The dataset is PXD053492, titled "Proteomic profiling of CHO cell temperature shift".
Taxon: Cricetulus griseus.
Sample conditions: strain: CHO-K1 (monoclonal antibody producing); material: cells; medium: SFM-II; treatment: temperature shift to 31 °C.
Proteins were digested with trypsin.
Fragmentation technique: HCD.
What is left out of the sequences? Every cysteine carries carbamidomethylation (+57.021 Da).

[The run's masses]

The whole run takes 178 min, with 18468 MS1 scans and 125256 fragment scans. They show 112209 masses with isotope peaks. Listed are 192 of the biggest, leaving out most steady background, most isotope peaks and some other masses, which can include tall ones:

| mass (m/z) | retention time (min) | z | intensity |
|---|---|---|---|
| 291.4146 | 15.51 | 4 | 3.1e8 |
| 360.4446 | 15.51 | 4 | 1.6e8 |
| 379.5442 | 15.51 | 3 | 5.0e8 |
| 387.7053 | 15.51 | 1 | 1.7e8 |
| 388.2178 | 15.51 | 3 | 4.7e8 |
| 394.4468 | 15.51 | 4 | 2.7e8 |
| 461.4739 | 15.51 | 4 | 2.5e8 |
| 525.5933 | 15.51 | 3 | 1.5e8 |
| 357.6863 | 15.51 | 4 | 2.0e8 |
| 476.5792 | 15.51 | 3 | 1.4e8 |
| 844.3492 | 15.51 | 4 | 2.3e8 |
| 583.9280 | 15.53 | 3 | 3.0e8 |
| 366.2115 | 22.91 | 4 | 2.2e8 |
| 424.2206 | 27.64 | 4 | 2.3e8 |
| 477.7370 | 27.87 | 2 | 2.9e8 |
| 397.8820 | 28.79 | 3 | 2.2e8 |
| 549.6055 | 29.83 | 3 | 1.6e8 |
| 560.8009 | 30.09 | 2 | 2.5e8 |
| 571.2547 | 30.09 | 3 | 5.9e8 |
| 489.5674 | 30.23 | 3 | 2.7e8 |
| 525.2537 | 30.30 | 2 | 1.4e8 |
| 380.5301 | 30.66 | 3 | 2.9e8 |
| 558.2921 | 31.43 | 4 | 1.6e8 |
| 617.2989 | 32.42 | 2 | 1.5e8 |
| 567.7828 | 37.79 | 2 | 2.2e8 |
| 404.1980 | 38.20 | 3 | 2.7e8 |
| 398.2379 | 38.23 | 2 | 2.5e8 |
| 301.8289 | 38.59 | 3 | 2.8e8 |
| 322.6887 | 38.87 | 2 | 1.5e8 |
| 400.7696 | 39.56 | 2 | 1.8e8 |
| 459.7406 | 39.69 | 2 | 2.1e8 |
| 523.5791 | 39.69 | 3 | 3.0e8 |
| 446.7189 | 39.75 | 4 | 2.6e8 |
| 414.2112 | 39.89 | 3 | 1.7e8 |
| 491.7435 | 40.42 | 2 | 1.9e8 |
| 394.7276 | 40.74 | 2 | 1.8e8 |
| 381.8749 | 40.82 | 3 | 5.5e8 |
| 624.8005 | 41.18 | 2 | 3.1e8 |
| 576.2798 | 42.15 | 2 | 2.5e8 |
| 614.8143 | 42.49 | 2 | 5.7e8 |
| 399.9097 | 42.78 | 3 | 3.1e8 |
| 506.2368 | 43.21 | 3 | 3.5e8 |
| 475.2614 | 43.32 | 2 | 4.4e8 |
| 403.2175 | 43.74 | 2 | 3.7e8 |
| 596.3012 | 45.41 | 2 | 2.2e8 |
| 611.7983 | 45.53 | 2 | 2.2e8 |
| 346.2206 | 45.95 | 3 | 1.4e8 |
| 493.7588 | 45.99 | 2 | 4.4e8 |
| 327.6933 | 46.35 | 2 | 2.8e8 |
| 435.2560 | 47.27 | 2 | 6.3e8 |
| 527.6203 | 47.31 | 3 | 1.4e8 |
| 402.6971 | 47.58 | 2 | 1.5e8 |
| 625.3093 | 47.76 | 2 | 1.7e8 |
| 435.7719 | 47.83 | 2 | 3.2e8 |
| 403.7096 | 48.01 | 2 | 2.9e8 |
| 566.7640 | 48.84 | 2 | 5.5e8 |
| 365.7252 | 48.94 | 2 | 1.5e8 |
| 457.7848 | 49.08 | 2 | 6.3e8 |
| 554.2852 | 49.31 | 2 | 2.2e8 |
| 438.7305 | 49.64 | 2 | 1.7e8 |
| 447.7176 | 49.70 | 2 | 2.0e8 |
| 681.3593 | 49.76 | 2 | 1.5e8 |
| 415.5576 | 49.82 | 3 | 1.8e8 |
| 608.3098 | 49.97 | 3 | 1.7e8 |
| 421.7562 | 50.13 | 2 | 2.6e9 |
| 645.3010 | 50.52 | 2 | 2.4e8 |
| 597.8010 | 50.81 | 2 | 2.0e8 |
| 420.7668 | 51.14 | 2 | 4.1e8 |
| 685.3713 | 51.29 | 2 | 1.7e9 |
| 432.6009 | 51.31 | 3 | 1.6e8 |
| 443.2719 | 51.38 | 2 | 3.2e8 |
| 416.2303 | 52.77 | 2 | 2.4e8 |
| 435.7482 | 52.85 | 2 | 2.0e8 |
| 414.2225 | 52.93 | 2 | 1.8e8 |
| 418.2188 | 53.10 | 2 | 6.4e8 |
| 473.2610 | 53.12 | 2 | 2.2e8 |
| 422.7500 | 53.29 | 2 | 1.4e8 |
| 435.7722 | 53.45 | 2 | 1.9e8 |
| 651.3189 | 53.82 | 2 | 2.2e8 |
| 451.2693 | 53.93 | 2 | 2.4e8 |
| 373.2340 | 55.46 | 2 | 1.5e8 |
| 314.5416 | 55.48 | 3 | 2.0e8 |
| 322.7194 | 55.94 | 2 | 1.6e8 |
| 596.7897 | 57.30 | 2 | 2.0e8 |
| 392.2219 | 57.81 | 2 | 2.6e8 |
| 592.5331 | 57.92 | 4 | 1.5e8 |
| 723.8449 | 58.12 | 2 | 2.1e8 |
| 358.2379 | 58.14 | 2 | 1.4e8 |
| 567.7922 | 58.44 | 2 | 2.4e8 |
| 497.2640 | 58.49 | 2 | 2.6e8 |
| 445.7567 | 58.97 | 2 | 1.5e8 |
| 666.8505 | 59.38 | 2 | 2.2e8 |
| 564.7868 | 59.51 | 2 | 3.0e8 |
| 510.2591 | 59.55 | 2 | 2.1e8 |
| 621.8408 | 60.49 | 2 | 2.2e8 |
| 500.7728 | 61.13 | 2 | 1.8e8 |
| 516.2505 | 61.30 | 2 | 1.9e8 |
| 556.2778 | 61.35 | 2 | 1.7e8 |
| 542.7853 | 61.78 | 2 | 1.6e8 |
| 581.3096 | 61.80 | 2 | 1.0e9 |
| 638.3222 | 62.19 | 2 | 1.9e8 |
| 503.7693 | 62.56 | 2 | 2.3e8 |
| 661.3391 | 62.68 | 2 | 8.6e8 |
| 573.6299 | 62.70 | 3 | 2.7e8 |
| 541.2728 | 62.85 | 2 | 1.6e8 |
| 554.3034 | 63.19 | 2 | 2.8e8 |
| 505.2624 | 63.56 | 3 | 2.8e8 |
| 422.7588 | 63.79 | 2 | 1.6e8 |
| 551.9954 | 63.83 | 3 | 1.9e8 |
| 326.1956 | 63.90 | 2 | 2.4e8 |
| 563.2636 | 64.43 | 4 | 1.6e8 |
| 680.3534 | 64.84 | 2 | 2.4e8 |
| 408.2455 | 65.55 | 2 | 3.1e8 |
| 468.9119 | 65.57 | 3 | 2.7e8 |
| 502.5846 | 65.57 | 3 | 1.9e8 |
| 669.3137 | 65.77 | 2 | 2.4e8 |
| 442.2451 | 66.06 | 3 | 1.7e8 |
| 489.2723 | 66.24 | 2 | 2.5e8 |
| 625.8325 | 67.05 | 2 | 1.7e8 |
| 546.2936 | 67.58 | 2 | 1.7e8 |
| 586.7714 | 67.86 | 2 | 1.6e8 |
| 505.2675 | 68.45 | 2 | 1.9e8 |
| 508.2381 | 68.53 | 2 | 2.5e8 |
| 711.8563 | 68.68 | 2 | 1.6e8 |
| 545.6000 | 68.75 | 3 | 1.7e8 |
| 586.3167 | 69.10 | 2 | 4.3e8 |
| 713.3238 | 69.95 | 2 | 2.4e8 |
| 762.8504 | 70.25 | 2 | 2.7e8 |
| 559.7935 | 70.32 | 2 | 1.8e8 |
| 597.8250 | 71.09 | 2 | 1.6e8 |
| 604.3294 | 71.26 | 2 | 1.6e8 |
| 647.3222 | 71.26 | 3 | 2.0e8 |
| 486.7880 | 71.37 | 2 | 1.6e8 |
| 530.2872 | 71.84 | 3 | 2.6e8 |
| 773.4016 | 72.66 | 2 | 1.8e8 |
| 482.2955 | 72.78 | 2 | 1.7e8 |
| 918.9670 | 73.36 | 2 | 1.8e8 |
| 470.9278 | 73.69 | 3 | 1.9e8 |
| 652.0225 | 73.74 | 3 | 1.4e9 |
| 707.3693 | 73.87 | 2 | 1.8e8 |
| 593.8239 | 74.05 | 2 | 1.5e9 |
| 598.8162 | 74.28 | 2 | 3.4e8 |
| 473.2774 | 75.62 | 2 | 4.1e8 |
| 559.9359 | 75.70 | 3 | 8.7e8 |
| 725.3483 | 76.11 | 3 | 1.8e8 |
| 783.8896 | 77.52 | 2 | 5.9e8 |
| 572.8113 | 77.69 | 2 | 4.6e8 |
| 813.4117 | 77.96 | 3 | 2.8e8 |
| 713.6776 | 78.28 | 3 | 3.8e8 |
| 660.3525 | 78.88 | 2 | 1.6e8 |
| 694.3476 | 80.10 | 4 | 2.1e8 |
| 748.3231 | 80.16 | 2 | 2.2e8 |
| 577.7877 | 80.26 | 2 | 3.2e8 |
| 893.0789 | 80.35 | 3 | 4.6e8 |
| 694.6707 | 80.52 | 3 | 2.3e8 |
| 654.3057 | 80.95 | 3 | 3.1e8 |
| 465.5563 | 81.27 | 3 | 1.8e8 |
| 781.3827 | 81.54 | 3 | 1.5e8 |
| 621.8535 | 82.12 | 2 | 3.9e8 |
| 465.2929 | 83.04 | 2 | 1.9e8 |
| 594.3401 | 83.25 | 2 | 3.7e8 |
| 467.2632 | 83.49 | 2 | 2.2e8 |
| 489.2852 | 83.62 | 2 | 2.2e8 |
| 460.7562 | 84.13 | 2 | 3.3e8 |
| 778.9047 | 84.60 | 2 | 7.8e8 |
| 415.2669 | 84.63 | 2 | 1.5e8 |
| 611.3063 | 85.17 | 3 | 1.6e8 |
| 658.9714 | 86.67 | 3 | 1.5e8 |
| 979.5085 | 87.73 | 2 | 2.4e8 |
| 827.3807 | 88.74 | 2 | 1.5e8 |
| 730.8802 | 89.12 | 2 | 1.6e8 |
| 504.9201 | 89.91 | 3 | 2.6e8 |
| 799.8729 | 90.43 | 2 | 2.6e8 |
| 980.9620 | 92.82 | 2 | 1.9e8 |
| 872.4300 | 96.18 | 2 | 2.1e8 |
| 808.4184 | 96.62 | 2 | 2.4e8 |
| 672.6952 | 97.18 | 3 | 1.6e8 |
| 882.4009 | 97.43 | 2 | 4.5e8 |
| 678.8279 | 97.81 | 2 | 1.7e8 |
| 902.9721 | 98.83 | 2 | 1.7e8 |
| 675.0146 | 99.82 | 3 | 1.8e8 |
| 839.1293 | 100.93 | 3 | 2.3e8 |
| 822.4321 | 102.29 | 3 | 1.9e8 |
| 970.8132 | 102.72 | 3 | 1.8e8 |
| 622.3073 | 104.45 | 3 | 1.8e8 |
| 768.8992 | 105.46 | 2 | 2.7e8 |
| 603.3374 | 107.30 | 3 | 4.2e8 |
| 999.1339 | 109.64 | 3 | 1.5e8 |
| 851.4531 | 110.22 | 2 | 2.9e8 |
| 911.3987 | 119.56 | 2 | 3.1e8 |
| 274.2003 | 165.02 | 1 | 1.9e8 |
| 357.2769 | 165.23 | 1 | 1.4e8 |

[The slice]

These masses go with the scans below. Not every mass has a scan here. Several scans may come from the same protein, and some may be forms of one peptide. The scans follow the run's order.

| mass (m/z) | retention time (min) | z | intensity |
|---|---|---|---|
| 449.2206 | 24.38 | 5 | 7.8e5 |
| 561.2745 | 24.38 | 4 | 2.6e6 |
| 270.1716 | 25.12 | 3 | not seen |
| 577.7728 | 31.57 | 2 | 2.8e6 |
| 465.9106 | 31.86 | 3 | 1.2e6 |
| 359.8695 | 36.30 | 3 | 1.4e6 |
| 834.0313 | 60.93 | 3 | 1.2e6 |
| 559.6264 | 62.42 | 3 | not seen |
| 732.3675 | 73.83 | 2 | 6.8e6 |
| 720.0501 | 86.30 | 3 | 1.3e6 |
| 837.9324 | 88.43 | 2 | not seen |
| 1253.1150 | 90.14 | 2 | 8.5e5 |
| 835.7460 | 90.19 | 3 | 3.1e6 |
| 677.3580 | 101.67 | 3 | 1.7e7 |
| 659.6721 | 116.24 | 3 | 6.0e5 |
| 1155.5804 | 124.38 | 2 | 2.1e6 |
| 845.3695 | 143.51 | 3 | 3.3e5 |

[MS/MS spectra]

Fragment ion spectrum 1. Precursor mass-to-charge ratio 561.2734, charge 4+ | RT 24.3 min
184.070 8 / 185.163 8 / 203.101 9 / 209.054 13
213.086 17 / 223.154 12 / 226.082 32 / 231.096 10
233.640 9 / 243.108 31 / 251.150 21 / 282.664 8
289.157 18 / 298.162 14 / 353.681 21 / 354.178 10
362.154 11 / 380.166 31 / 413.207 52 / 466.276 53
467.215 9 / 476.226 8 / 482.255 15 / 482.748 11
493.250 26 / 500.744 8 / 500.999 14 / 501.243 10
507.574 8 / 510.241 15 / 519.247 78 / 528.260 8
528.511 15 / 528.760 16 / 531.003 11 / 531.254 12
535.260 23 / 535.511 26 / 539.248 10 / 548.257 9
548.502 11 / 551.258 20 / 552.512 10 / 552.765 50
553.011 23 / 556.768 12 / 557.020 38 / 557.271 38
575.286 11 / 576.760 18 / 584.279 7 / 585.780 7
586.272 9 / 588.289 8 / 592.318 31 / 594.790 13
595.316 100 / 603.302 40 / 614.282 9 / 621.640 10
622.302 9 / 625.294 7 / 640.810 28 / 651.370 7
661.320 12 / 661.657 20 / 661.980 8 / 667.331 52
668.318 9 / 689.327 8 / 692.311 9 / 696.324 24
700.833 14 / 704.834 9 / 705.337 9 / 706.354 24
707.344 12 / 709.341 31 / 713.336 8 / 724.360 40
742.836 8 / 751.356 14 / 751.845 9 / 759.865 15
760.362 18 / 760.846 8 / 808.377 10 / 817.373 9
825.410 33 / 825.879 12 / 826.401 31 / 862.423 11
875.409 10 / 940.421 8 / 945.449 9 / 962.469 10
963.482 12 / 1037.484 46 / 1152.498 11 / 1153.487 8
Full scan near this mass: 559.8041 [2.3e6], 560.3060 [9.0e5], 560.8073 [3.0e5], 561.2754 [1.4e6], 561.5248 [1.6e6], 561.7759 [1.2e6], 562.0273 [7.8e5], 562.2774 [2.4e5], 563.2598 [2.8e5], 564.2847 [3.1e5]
Putative peptide: NQHLVNQQKDPDTEEYRK (99%)
From: Nucleoprotein TPR (Tpr, A0A8C2MUJ2)
Marked peaks: TE-CO internal (203.101), DP internal (213.086), HL-CO internal (223.154), b2-NH3 (226.082), TE internal (231.096), y3²⁺ (233.640), b2 (243.108), HL internal (251.150), y4-H2O²⁺ (289.157), y4²⁺ (298.162), b6²⁺ (353.681), b3-H2O (362.154), b3 (380.166), y6²⁺ (413.207), y3 (466.276), b4-NH3 (476.226), b4 (493.250), y8-H2O²⁺ (510.241), y8²⁺ (519.247), precursor-H2O⁴⁺ (556.768), precursor-NH3⁴⁺ (557.020), precursor-NH3⁴⁺ isotope (557.271), b5-NH3 (575.286), y9²⁺ (576.760), b5 (592.318), b10-NH3²⁺ (594.790), y4 (595.316), b10²⁺ (603.302), y15³⁺ (621.640), y10²⁺ (640.810), y16³⁺ (667.331), b6-NH3 (689.327), y11-NH3²⁺ (696.324), b12-NH3²⁺ (700.833), y11²⁺ (704.834), y11²⁺ isotope (705.337), b6 (706.354), b12²⁺ (709.341), y5 (724.360), b13-NH3²⁺ (751.356), b13²⁺ (759.865), b13²⁺ isotope (760.362), y6-NH3 (808.377), y13-NH3²⁺ (817.373), y6 (825.410), y13²⁺ (825.879), y14²⁺ (875.409), b8-NH3 (945.449), b8 (962.469), y8 (1037.484), y9 (1152.498)

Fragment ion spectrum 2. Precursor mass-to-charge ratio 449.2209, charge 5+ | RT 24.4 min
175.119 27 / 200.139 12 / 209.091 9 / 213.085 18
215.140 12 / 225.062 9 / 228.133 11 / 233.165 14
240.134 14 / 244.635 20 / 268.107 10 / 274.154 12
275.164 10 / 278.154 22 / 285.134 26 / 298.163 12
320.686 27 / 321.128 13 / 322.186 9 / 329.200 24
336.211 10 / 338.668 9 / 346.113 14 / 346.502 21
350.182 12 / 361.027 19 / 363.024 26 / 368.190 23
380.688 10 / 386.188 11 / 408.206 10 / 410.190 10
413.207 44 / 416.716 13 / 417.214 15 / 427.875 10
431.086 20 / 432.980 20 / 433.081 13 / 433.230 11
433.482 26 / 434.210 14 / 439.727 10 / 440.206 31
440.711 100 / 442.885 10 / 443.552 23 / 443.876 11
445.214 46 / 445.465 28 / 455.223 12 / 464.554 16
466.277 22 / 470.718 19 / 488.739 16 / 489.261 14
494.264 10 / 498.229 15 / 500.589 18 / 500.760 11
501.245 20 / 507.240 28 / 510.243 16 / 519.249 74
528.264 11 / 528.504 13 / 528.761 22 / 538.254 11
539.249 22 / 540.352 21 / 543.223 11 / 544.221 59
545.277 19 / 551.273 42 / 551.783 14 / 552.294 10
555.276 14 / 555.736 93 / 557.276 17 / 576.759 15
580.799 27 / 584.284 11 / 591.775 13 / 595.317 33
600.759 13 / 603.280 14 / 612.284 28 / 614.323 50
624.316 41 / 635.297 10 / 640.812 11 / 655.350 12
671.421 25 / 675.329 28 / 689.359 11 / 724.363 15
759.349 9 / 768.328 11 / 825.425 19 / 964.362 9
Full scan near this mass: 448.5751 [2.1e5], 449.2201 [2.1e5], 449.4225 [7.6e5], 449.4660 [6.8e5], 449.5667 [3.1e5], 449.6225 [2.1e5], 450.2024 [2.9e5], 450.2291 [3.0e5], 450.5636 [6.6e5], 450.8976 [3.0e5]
Same neutral mass as scan 1, at another charge and at about the same time. Recurring here: scan 1's y3, y4, y4²⁺, y5, y6²⁺, y8²⁺, y9²⁺ and y10²⁺.
Putative peptide: NQHLVNQQKDPDTEEYRK (90%)
From: Nucleoprotein TPR (Tpr, A0A8C2MUJ2)
Marked peaks: y4²⁺ (298.163), y8³⁺ (346.502), y6²⁺ (413.207), y3 (466.277), y7²⁺ (470.718), y8-H2O²⁺ (510.243), y8²⁺ (519.249), y9²⁺ (576.759), y4 (595.317), y10²⁺ (640.812), y5 (724.363)

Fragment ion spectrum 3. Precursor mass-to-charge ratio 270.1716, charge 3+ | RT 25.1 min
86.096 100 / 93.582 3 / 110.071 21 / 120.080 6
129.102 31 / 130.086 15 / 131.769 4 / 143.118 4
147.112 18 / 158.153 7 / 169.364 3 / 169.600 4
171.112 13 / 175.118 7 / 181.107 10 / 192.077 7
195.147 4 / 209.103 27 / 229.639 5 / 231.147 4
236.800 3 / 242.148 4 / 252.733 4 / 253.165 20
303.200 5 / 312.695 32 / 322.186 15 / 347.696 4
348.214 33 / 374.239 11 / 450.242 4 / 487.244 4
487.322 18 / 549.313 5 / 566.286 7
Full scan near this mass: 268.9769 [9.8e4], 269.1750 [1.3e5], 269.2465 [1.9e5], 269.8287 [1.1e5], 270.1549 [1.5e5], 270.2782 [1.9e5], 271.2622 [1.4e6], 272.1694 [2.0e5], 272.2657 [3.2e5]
Putative peptide: IAHLAGVK (99%)
From: Nucleoprotein TPR (Tpr, A0A8C2MUJ2)
Marked peaks: imm(L/I) (86.096), imm(H) (110.071), y1-H2O (129.102), y1-NH3 (130.086), y1 (147.112), AH-CO internal (181.107), AH internal (209.103), LAG internal (242.148), y3 (303.200), y6²⁺ (312.695), b3 (322.186), y7²⁺ (348.214), y4 (374.239), y5 (487.322)

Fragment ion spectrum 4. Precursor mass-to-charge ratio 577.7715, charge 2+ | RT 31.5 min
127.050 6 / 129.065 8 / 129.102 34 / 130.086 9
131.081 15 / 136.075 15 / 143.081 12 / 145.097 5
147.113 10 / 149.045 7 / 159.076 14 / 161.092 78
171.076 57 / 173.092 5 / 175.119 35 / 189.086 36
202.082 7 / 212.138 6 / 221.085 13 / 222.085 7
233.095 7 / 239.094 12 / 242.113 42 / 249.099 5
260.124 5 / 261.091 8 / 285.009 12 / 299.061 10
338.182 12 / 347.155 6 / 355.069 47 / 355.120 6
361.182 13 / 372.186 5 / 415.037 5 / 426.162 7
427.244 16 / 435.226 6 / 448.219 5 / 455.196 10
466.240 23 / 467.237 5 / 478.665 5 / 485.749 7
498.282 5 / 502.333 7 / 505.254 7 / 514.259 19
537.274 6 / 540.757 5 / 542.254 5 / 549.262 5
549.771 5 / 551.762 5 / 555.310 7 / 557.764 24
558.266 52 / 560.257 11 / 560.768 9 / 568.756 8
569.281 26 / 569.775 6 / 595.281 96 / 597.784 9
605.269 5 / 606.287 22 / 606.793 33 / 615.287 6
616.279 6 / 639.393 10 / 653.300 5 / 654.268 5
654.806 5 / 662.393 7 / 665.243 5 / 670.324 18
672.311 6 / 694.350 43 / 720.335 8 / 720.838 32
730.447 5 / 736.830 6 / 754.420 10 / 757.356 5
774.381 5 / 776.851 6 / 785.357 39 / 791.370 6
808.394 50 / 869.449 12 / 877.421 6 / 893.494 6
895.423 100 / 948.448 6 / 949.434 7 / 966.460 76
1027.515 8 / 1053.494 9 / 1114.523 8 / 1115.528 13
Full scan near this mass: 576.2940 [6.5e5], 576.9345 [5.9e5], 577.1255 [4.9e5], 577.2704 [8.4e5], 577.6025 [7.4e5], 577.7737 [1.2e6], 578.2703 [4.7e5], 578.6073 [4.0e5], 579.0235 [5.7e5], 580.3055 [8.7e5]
Putative peptide: TSASNVEQYR (99%)
From: Nucleoprotein TPR (Tpr, A0A8C2MUJ2)
Marked peaks: SA-CO internal (131.081), imm(Y) (136.075), SA internal (159.076), a2 (161.092), b2-H2O (171.076), y1 (175.119), b2 (189.086), SN internal (202.082), b3-H2O (242.113), b3 (260.124), y2 (338.182), b4 (347.155), ASNV internal (372.186), y7²⁺ (448.219), y3 (466.240), b6-H2O (542.254), y4 (595.281), y5 (694.350), y6-NH3 (791.370), y6 (808.394), y7-H2O (877.421), y7 (895.423), y8-H2O (948.448), y8-NH3 (949.434), y8 (966.460), y9 (1053.494)
Probable co-eluting peptide: GAGTDDHTLIR [z=2] - b2 (129.065), y4 (502.333), y5 (639.393), y6 (754.420), y7 (869.449), y9 (1027.515)

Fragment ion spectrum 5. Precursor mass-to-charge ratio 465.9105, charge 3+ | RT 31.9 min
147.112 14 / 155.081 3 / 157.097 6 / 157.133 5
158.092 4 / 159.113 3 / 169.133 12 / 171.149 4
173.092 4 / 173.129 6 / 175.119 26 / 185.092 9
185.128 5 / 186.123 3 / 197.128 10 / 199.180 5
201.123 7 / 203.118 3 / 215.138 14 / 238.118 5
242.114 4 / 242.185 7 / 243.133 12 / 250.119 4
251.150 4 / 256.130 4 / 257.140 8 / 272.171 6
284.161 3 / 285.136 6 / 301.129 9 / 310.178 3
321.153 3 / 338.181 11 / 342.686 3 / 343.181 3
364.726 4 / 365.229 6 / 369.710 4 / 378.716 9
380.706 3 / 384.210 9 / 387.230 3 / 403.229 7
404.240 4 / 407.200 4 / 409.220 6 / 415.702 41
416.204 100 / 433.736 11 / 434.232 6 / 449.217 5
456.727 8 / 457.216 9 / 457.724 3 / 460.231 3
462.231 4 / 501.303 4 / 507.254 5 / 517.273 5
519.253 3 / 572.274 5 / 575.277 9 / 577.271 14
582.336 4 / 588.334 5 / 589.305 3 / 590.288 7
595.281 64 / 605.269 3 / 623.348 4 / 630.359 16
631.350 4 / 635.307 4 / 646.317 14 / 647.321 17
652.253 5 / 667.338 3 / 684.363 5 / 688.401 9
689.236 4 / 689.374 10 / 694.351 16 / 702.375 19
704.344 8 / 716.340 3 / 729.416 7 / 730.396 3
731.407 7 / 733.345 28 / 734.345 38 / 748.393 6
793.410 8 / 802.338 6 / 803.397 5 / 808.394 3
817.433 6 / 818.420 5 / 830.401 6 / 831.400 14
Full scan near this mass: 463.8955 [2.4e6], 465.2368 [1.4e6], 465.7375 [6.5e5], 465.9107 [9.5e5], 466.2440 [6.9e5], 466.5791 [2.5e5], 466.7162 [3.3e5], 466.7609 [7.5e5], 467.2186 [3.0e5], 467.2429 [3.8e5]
Relative to scan 4, the neutral mass is about 241.18 Da heavier. Recurring here: scan 4's y1, y2, y4, y5 and y6. Shifted by that mass: scan 4's b3 to 501.303 (b5 here), b4 to 588.334 (b6 here).
Putative peptide: LKTSASNVEQYR (99%)
From: Nucleoprotein TPR (Tpr, A0A8C2MUJ2)
Marked peaks: y1-NH3 (158.092), y1 (175.119), b2 (242.185), y2-NH3 (321.153), y2 (338.181), b7-H2O²⁺ (342.686), b7-NH3²⁺ (343.181), y3-NH3 (449.217), precursor-NH3³⁺ (460.231), b5 (501.303), y4-H2O (577.271), b6 (588.334), y4 (595.281), b7-H2O (684.363), y5 (694.351), b7 (702.375), y6 (808.394)

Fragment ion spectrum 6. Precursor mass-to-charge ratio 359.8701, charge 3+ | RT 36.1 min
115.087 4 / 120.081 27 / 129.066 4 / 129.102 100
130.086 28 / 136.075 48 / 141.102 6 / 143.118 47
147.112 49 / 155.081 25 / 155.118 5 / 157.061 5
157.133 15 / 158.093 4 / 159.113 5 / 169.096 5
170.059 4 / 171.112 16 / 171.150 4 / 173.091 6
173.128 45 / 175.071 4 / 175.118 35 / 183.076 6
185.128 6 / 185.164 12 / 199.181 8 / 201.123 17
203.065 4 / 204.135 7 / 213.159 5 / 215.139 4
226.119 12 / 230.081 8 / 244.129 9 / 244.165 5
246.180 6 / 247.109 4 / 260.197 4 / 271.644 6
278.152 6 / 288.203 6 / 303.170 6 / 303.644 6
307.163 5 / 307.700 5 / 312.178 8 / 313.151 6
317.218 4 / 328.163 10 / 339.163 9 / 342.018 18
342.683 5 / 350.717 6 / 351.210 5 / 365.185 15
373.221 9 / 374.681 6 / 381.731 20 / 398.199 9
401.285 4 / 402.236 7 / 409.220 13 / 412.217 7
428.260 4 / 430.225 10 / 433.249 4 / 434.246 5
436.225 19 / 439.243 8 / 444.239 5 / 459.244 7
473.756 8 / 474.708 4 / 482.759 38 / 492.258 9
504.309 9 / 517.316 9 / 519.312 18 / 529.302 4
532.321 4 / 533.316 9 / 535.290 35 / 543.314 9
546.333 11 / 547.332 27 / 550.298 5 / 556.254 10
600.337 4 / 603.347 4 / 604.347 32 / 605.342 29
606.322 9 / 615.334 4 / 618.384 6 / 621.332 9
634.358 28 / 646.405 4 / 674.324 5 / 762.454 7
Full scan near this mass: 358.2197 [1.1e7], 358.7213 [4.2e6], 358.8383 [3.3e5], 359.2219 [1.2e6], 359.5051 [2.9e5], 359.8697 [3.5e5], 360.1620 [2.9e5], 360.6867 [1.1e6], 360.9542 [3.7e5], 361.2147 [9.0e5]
Putative peptide: LSDKVVASMK (99%)
From: Nucleoprotein TPR (Tpr, A0A8C2MUJ2)
Marked peaks: y1-H2O (129.102), y1-NH3 (130.086), y1 (147.112), a2 (173.128), b2 (201.123), y2 (278.152), y3 (365.185), y7-NH3²⁺ (373.221), y7²⁺ (381.731), SDKV internal (430.225), y4 (436.225), y8²⁺ (439.243), b4 (444.239), y9-H2O²⁺ (473.756), y9²⁺ (482.759), y5 (535.290), b5 (543.314), y6 (634.358), y7 (762.454)

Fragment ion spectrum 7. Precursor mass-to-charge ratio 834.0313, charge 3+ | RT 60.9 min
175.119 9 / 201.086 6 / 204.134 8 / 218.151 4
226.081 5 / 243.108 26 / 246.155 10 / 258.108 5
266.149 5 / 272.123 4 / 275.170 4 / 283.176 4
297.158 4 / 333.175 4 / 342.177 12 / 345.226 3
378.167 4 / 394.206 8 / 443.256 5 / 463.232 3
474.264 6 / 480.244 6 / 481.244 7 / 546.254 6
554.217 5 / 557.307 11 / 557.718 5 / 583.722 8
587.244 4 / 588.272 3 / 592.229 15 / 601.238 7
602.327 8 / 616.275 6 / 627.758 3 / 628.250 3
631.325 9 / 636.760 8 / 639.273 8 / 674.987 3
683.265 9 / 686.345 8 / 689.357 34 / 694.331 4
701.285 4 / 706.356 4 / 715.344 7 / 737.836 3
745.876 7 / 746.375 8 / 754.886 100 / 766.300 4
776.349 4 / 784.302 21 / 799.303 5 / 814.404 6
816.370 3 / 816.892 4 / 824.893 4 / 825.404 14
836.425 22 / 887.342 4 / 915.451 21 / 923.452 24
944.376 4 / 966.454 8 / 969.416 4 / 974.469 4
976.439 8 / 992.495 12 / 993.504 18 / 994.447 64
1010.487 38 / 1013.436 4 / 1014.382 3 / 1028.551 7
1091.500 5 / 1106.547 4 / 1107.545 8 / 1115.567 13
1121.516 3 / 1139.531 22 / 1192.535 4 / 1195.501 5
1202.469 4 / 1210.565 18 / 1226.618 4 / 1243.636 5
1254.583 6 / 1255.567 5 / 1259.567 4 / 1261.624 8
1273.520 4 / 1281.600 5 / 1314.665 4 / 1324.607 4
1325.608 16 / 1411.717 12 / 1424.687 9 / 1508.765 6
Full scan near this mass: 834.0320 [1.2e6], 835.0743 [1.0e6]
Putative peptide: AADSQNNGEGSTSAAESSFSQEVAR (99%)
From: Nucleoprotein TPR (Tpr, A0A8C2MUJ2)
Marked peaks: y1 (175.119), y2 (246.155), b3 (258.108), AAE internal (272.123), y3 (345.226), y4 (474.264), b6 (587.244), y5 (602.327), b7-H2O (683.265), y6 (689.357), b7 (701.285), y7 (836.425), b9 (887.342), y8 (923.452), b10 (944.376), y9-H2O (992.495), y9 (1010.487), b11-NH3 (1014.382), y10-H2O (1121.516), y10 (1139.531), b13-NH3 (1202.469), y11 (1210.565), y12 (1281.600)
Probable co-eluting peptide: TEGHEETPLPPAQSLTQEGGPAAGK [z=3] - y2 (204.134), y3 (275.170), b5 (554.217), y7 (557.307), y8 (686.345), y9 (814.404), y10 (915.451), b9 (994.447), b10 (1091.500), y12 (1115.567), y14 (1314.665), y15 (1411.717), y16 (1508.765)

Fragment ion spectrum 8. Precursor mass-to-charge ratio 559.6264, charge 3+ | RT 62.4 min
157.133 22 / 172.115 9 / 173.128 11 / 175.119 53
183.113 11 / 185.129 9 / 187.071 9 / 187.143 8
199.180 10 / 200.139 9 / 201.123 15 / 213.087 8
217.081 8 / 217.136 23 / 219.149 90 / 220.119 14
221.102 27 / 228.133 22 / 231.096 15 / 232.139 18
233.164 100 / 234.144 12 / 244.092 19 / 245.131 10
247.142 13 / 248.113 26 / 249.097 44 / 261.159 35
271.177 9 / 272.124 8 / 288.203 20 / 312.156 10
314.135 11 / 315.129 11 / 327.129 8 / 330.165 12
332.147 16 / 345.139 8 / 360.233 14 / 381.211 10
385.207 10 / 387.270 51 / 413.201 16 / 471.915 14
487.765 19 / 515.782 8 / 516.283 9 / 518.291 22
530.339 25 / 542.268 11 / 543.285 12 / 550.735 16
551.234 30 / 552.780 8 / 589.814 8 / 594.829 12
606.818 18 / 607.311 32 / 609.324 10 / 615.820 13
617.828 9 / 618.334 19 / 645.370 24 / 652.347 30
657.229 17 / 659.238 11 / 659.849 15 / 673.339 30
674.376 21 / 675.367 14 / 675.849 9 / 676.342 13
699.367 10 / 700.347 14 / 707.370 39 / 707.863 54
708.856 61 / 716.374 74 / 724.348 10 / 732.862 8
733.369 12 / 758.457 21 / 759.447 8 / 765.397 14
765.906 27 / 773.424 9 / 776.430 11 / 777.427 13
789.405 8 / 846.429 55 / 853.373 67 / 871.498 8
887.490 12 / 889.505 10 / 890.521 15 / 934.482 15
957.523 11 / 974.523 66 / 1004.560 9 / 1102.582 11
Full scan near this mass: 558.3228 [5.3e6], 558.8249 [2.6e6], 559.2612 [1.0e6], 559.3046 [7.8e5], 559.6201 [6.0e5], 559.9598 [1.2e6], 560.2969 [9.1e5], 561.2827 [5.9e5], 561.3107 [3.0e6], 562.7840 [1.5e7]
Putative peptide: FLADQQSEIDGLKGR (90%)
From: Nucleoprotein TPR (Tpr, A0A8C2MUJ2)
Marked peaks: y1 (175.119), y2 (232.139), a2 (233.164), b2 (261.159), SEI-H2O internal (312.156), ADQ internal (315.129), QSE-H2O internal (327.129), SEI internal (330.165), QSE internal (345.139), y3 (360.233), y9²⁺ (487.765), y5 (530.339), y10-NH3²⁺ (543.285), y11-H2O²⁺ (606.818), y11-NH3²⁺ (607.311), y11²⁺ (615.820), y6 (645.370), y12²⁺ (673.339), y13-NH3²⁺ (700.347), y13²⁺ (708.856), y7 (758.457), y14²⁺ (765.397), y8 (887.490), y9 (974.523), y10 (1102.582)

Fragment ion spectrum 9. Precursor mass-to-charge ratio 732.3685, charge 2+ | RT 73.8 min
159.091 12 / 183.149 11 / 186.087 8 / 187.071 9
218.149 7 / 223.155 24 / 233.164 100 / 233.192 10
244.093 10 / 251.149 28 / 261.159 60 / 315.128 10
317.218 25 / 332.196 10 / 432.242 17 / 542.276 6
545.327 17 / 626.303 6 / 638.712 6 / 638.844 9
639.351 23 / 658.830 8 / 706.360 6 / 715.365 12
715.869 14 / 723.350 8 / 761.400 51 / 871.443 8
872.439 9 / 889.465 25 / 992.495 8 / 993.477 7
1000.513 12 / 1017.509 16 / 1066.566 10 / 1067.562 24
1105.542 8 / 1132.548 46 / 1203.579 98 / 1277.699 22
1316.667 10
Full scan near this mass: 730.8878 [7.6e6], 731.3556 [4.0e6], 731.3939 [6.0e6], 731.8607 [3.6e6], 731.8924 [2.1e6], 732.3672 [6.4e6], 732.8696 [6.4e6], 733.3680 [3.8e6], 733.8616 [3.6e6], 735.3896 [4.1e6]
Compared with scan 8, this peptide measures about 213.13 Da lighter. Shared peaks include that scan's b2. Moved by the same mass, divided by the ion's charge: that scan's y6 to 432.242 (y4 here), y7 to 545.327 (y5 here), y9 to 761.400 (y7 here), y10 to 889.465 (y8 here), y14²⁺ to 658.830 (y12²⁺ here).
Putative peptide: FLADQQSEIDGLK (99%)
From: Nucleoprotein TPR (Tpr, A0A8C2MUJ2)
Marked peaks: AD internal (187.071), a2 (233.164), DQ internal (244.093), b2 (261.159), ADQ internal (315.128), y3 (317.218), b3 (332.196), y4 (432.242), y5 (545.327), y12²⁺ (658.830), y7 (761.400), y8-H2O (871.443), y8-NH3 (872.439), y8 (889.465), y9 (1017.509), y10 (1132.548), y11 (1203.579), y12 (1316.667)

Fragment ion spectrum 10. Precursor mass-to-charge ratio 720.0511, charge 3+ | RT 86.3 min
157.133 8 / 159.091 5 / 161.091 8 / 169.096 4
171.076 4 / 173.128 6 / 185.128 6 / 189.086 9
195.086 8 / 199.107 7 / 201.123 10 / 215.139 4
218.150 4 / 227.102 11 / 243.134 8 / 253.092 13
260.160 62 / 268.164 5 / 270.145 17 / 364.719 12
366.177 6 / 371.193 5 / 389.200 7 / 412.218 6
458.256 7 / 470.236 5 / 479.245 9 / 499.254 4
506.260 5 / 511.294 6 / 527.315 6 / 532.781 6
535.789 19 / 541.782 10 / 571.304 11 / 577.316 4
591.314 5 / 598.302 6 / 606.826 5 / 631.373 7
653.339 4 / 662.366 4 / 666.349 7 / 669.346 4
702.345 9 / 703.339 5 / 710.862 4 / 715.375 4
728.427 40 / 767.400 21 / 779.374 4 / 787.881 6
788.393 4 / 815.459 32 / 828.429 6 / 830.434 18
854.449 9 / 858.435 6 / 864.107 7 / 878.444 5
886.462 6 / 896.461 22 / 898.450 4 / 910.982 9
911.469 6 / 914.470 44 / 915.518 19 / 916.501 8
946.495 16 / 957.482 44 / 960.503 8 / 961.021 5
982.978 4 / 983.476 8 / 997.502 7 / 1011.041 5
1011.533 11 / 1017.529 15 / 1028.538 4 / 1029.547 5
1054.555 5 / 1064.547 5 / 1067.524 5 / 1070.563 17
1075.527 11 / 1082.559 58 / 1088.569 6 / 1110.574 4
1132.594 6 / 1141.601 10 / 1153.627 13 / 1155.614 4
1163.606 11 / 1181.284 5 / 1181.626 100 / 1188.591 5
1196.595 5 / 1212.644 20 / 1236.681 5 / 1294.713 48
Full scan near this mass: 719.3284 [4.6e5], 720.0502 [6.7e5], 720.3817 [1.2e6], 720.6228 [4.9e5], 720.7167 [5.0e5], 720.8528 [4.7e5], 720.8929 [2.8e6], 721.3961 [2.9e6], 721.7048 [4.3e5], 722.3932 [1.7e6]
Putative peptide: KGAILSEEELAAMSPTAAAVAK (90%)
From: Nucleoprotein TPR (Tpr, A0A8C2MUJ2)
Marked peaks: b2-NH3 (169.096), y2-NH3 (201.123), y2 (218.150), PTA internal (270.145), y8²⁺ (364.719), PTAAA internal (412.218), b9-H2O²⁺ (470.236), b9²⁺ (479.245), b10²⁺ (535.789), b11²⁺ (571.304), b12-NH3²⁺ (598.302), b12²⁺ (606.826), y7 (631.373), y8 (728.427), y9 (815.459), b8 (828.429), y10 (946.495), b9 (957.482), b21-H2O²⁺ (997.502), y11 (1017.529), b10 (1070.563), y12 (1088.569), b11 (1141.601), b12 (1212.644)

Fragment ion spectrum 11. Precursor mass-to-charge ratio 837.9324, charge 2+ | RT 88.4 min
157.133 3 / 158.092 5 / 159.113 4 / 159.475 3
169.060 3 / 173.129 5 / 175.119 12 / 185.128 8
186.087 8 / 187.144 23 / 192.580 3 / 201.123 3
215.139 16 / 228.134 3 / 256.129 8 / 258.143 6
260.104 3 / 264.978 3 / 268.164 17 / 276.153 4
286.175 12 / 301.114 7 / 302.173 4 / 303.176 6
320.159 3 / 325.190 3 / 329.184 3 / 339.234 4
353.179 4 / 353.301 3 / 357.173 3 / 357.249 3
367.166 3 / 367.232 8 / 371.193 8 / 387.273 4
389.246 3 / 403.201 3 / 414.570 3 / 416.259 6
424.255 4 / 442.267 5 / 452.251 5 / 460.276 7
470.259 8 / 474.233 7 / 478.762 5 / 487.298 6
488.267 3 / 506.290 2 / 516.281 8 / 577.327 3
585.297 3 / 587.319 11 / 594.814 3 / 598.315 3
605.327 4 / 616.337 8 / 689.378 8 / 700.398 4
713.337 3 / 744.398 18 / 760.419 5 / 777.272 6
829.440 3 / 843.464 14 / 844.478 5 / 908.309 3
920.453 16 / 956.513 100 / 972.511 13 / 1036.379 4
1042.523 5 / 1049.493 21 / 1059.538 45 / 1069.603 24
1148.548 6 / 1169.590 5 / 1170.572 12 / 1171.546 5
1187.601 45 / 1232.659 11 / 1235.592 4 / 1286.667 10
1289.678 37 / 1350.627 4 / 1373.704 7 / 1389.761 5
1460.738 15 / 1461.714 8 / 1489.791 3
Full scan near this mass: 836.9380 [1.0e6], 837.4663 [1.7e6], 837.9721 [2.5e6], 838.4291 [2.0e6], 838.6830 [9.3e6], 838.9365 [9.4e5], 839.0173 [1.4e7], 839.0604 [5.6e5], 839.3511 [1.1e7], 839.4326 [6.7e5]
Putative peptide: TLSSVQSEVQEALQR (99%)
From: Nucleoprotein TPR (Tpr, A0A8C2MUJ2)
Marked peaks: y1-NH3 (158.092), y1 (175.119), a2 (187.144), b2 (215.139), b3 (302.173), y2 (303.176), b4-H2O (371.193), y3 (416.259), a5 (460.276), b5-H2O (470.259), y4 (487.298), b5 (488.267), y10-H2O²⁺ (585.297), b6-H2O (598.315), b6 (616.337), y6 (744.398), y7 (843.464), y8 (972.511), b10-NH3 (1042.523), b10 (1059.538), y10-H2O (1169.590), b11-H2O (1170.572), b11-NH3 (1171.546), y10 (1187.601), y11 (1286.667), y12 (1373.704), y13 (1460.738)

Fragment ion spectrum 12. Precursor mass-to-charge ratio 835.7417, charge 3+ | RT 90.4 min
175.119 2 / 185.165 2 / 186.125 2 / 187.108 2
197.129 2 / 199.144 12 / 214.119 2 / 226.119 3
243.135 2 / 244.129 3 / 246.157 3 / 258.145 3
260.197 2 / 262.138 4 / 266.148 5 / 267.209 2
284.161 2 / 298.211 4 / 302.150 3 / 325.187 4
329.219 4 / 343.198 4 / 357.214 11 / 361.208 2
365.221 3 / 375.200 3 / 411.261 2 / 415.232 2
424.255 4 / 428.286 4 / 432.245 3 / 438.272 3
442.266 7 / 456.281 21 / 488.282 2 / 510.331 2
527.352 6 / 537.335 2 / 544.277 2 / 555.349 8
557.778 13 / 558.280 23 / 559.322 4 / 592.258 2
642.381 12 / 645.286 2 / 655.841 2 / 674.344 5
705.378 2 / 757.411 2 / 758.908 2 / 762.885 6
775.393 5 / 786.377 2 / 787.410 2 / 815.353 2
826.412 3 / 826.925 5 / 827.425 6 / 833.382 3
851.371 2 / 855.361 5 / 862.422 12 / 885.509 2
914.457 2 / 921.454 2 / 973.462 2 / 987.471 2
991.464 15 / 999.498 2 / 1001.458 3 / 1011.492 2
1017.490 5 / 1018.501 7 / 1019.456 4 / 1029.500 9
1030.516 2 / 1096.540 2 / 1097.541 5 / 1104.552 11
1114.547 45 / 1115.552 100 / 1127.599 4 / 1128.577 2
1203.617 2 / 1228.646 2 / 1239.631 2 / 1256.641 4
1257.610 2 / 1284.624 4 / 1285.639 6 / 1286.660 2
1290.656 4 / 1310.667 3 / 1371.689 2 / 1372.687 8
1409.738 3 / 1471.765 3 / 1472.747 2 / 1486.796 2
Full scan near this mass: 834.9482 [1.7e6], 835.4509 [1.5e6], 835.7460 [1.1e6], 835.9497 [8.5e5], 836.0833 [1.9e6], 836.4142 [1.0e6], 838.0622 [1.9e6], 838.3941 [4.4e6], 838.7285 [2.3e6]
Putative peptide: SSTSQTASTPAPVSVIESTDAIEAR (99%)
From: Nucleoprotein TPR (Tpr, A0A8C2MUJ2)
Marked peaks: y1 (175.119), y2 (246.157), PAP internal (266.148), PVS internal (284.161), PAPV internal (365.221), y3 (375.200), y4 (488.282), y10-NH3²⁺ (544.277), y5 (559.322), b6 (592.258), b7-H2O (645.286), y6 (674.344), y7 (775.393), b9 (851.371), y8 (862.422), y9-H2O (973.462), y9 (991.464), y20-NH3²⁺ (999.498), b11-H2O (1001.458), b11 (1019.456), y10 (1104.552), y22²⁺ (1115.552), y11 (1203.617), b14-H2O (1284.624), y12 (1290.656), y13-H2O (1371.689), y13-NH3 (1372.687), y14 (1486.796)
Probable co-eluting peptide: VVVSGLPPSGSWQDLK [z=2] - b2 (199.144), y2 (260.197), b3 (298.211), b5 (442.266), b6 (555.349), y10 (1114.547)

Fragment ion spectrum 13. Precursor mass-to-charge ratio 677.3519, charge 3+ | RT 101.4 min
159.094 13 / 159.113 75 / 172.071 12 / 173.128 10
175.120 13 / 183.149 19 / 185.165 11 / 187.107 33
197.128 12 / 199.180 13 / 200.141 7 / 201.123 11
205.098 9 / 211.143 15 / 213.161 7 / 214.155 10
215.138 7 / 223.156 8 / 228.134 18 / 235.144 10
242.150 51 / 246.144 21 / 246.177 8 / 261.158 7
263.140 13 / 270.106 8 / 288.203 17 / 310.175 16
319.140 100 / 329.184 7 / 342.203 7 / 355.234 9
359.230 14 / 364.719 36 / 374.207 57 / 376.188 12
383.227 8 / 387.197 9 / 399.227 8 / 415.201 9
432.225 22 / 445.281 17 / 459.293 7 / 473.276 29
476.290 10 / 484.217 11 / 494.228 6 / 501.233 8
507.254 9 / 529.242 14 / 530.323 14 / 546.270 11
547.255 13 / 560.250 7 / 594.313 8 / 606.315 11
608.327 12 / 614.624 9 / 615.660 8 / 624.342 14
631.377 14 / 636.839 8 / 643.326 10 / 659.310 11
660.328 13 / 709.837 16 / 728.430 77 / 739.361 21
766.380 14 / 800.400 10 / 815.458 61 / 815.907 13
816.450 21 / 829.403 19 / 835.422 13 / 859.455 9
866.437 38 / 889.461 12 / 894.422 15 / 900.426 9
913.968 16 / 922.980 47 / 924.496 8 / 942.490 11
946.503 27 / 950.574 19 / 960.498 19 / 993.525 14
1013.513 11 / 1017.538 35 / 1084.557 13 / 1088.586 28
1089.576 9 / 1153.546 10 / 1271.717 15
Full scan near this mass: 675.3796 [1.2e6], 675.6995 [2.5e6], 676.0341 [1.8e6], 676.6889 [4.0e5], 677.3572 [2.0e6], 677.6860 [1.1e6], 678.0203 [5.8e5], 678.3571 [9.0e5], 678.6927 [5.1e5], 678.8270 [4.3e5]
Compared with scan 10, this peptide measures about 128.10 Da lighter. The peaks in common include scan 10's y7, y8, y8²⁺, y9, y10, y11 and y12. Shifted by that mass: scan 10's b9 to 829.403 (b8 here), b11 to 1013.513 (b10 here), b12 to 1084.557 (b11 here).
Putative peptide: GAILSEEELAAMSPTAAAVAK (99%)
From: Nucleoprotein TPR (Tpr, A0A8C2MUJ2)
Marked peaks: y3²⁺ (159.113), y2-H2O (200.141), y2-NH3 (201.123), a3 (214.155), b3 (242.150), b4 (355.234), y8²⁺ (364.719), y9-H2O²⁺ (399.227), y5 (459.293), y6 (530.323), y7 (631.377), y8 (728.430), y9 (815.458), b8 (829.403), b9 (942.490), y10 (946.503), b10 (1013.513), y11 (1017.538), b11 (1084.557), y12 (1088.586)

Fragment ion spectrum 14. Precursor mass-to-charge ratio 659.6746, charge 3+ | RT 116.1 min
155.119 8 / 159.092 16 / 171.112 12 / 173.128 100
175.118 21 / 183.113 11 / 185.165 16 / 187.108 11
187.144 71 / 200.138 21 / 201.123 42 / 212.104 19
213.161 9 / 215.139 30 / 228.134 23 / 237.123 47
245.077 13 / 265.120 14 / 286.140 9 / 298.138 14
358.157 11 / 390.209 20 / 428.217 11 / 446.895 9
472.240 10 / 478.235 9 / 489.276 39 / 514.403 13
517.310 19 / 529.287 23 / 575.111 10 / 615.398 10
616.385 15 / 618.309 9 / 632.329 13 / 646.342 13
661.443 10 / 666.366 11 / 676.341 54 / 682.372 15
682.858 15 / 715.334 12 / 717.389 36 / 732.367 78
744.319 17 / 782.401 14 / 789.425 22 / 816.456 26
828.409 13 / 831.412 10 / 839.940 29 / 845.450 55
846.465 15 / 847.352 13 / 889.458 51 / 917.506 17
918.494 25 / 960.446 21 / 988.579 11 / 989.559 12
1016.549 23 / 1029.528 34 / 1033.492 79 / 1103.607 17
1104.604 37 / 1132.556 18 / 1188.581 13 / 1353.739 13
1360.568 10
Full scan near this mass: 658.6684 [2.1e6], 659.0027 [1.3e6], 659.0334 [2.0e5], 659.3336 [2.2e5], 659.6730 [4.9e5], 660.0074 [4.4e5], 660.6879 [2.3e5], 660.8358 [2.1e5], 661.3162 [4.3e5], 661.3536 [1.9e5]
Putative peptide: RGDVTFLEDVLNEVQSR (90%)
From: Probable arginine--tRNA ligase, mitochondrial (Rars2, A0A8C2MVU1)
Marked peaks: y1 (175.118), LED internal (358.157), y3 (390.209), b4 (428.217), y4 (489.276), y5 (618.309), b6 (676.341), y6-NH3 (715.334), y6 (732.367), b7 (789.425), y7-NH3 (828.409), y7 (845.450), b9 (1033.492), b10 (1132.556), y10 (1188.581)

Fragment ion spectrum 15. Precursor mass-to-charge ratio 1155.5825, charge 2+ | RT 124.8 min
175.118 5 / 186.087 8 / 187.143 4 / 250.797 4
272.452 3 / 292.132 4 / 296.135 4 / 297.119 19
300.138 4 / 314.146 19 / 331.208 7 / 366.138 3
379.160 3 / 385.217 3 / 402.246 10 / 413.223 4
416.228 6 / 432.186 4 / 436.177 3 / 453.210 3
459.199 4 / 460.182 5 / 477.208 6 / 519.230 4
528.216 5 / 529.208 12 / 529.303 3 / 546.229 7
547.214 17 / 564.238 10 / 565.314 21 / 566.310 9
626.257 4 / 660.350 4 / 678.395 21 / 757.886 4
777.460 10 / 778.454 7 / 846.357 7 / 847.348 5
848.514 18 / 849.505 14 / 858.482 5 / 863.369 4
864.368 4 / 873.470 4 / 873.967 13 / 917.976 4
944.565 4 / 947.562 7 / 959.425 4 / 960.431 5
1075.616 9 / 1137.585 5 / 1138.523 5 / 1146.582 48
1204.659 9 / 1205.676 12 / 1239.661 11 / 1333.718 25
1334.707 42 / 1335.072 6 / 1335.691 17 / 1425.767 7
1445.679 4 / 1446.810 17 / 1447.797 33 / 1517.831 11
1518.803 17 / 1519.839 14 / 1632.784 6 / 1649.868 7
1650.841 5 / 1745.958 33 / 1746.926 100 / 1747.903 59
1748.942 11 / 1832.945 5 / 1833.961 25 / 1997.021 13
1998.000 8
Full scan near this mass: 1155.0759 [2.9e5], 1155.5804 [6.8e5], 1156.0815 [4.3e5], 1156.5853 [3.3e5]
Putative peptide: no reliable match
Seems to contain ions of: QGQYSPMAIEEQVAVIYAGVR [z=2] - y1 (175.118), b2 (186.087), b3 (314.146), y3 (331.208), y4 (402.246), b4 (477.208), b5 (564.238), y6 (678.395), y7 (777.460), b8 (863.369), y9 (947.562), y12 (1333.718), y14 (1517.831)

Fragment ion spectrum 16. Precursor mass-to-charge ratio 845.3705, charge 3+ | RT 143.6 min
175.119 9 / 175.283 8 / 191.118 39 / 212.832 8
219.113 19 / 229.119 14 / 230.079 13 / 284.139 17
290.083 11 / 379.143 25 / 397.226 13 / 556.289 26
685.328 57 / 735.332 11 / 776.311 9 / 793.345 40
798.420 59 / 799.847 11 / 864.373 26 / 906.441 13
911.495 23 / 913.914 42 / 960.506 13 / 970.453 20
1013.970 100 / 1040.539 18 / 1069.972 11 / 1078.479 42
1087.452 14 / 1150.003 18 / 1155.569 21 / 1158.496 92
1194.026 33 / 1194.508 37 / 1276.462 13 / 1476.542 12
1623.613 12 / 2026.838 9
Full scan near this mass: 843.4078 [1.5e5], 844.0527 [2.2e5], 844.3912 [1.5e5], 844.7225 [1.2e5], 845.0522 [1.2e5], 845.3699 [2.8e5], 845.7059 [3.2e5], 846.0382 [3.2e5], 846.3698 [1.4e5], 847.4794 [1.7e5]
Putative peptide: FACESIVEEYEDELIEFFSR with a sodium ion in place of a proton (+21.982 Da); the site is not settled (90%)
From: Canopy FGF signaling regulator 2 (Cnpy2, G3HRP2)
Marked peaks: y1 (175.119), a2 (191.118), b2 (219.113), VE internal (229.119), CE internal (290.083), b3 (379.143), y4 (556.289), y5 (685.328), y11²⁺ (735.332), y6 (798.420), y12²⁺ (799.847), y13²⁺ (864.373), y7 (911.495), y14²⁺ (913.914), y15²⁺ (970.453), y16²⁺ (1013.970), y8 (1040.539), y17-NH3²⁺ (1069.972), y17²⁺ (1078.479), y18-NH3²⁺ (1150.003), y9 (1155.569), y18²⁺ (1158.496), y19²⁺ (1194.026), b12-H2O (1476.542), b13 (1623.613)

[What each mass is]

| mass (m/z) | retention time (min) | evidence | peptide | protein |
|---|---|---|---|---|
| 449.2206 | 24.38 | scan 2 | NQHLVNQQKDPDTEEYRK | Tpr |
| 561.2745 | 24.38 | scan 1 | NQHLVNQQKDPDTEEYRK | Tpr |
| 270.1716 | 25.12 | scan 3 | IAHLAGVK | Tpr |
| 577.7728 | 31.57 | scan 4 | TSASNVEQYR | Tpr |
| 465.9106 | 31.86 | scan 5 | LKTSASNVEQYR | Tpr |
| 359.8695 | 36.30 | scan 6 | LSDKVVASMK | Tpr |
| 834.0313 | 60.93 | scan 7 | AADSQNNGEGSTSAAESSFSQEVAR | Tpr |
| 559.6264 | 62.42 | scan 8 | FLADQQSEIDGLKGR | Tpr |
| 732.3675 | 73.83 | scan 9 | FLADQQSEIDGLK | Tpr |
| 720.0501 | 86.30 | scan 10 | KGAILSEEELAAMSPTAAAVAK | Tpr |
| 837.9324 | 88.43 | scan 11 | TLSSVQSEVQEALQR | Tpr |
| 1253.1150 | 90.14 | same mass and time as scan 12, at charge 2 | SSTSQTASTPAPVSVIESTDAIEAR | Tpr |
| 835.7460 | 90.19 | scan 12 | SSTSQTASTPAPVSVIESTDAIEAR | Tpr |
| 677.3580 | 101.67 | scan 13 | GAILSEEELAAMSPTAAAVAK | Tpr |
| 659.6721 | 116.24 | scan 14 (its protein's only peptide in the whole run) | RGDVTFLEDVLNEVQSR | Rars2 (rests on one peptide) |
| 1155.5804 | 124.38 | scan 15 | unknown | - |
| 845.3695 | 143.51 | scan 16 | FACESIVEEYEDELIEFFSR + a sodium ion in place of a proton (+21.982 Da) (site open) | Cnpy2 |

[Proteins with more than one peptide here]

- Scans 1, 2, 3, 4, 5, 6, 7, 8, 9, 10, 11, 12 and 13: 12 peptides of Nucleoprotein TPR (Tpr, A0A8C2MUJ2). These scans cover residues 98-112, 436-457, 715-739, 1025-1036, 1109-1123, 1236-1245, 1409-1426, 1634-1641 and 2099-2123 of its 2431 residues.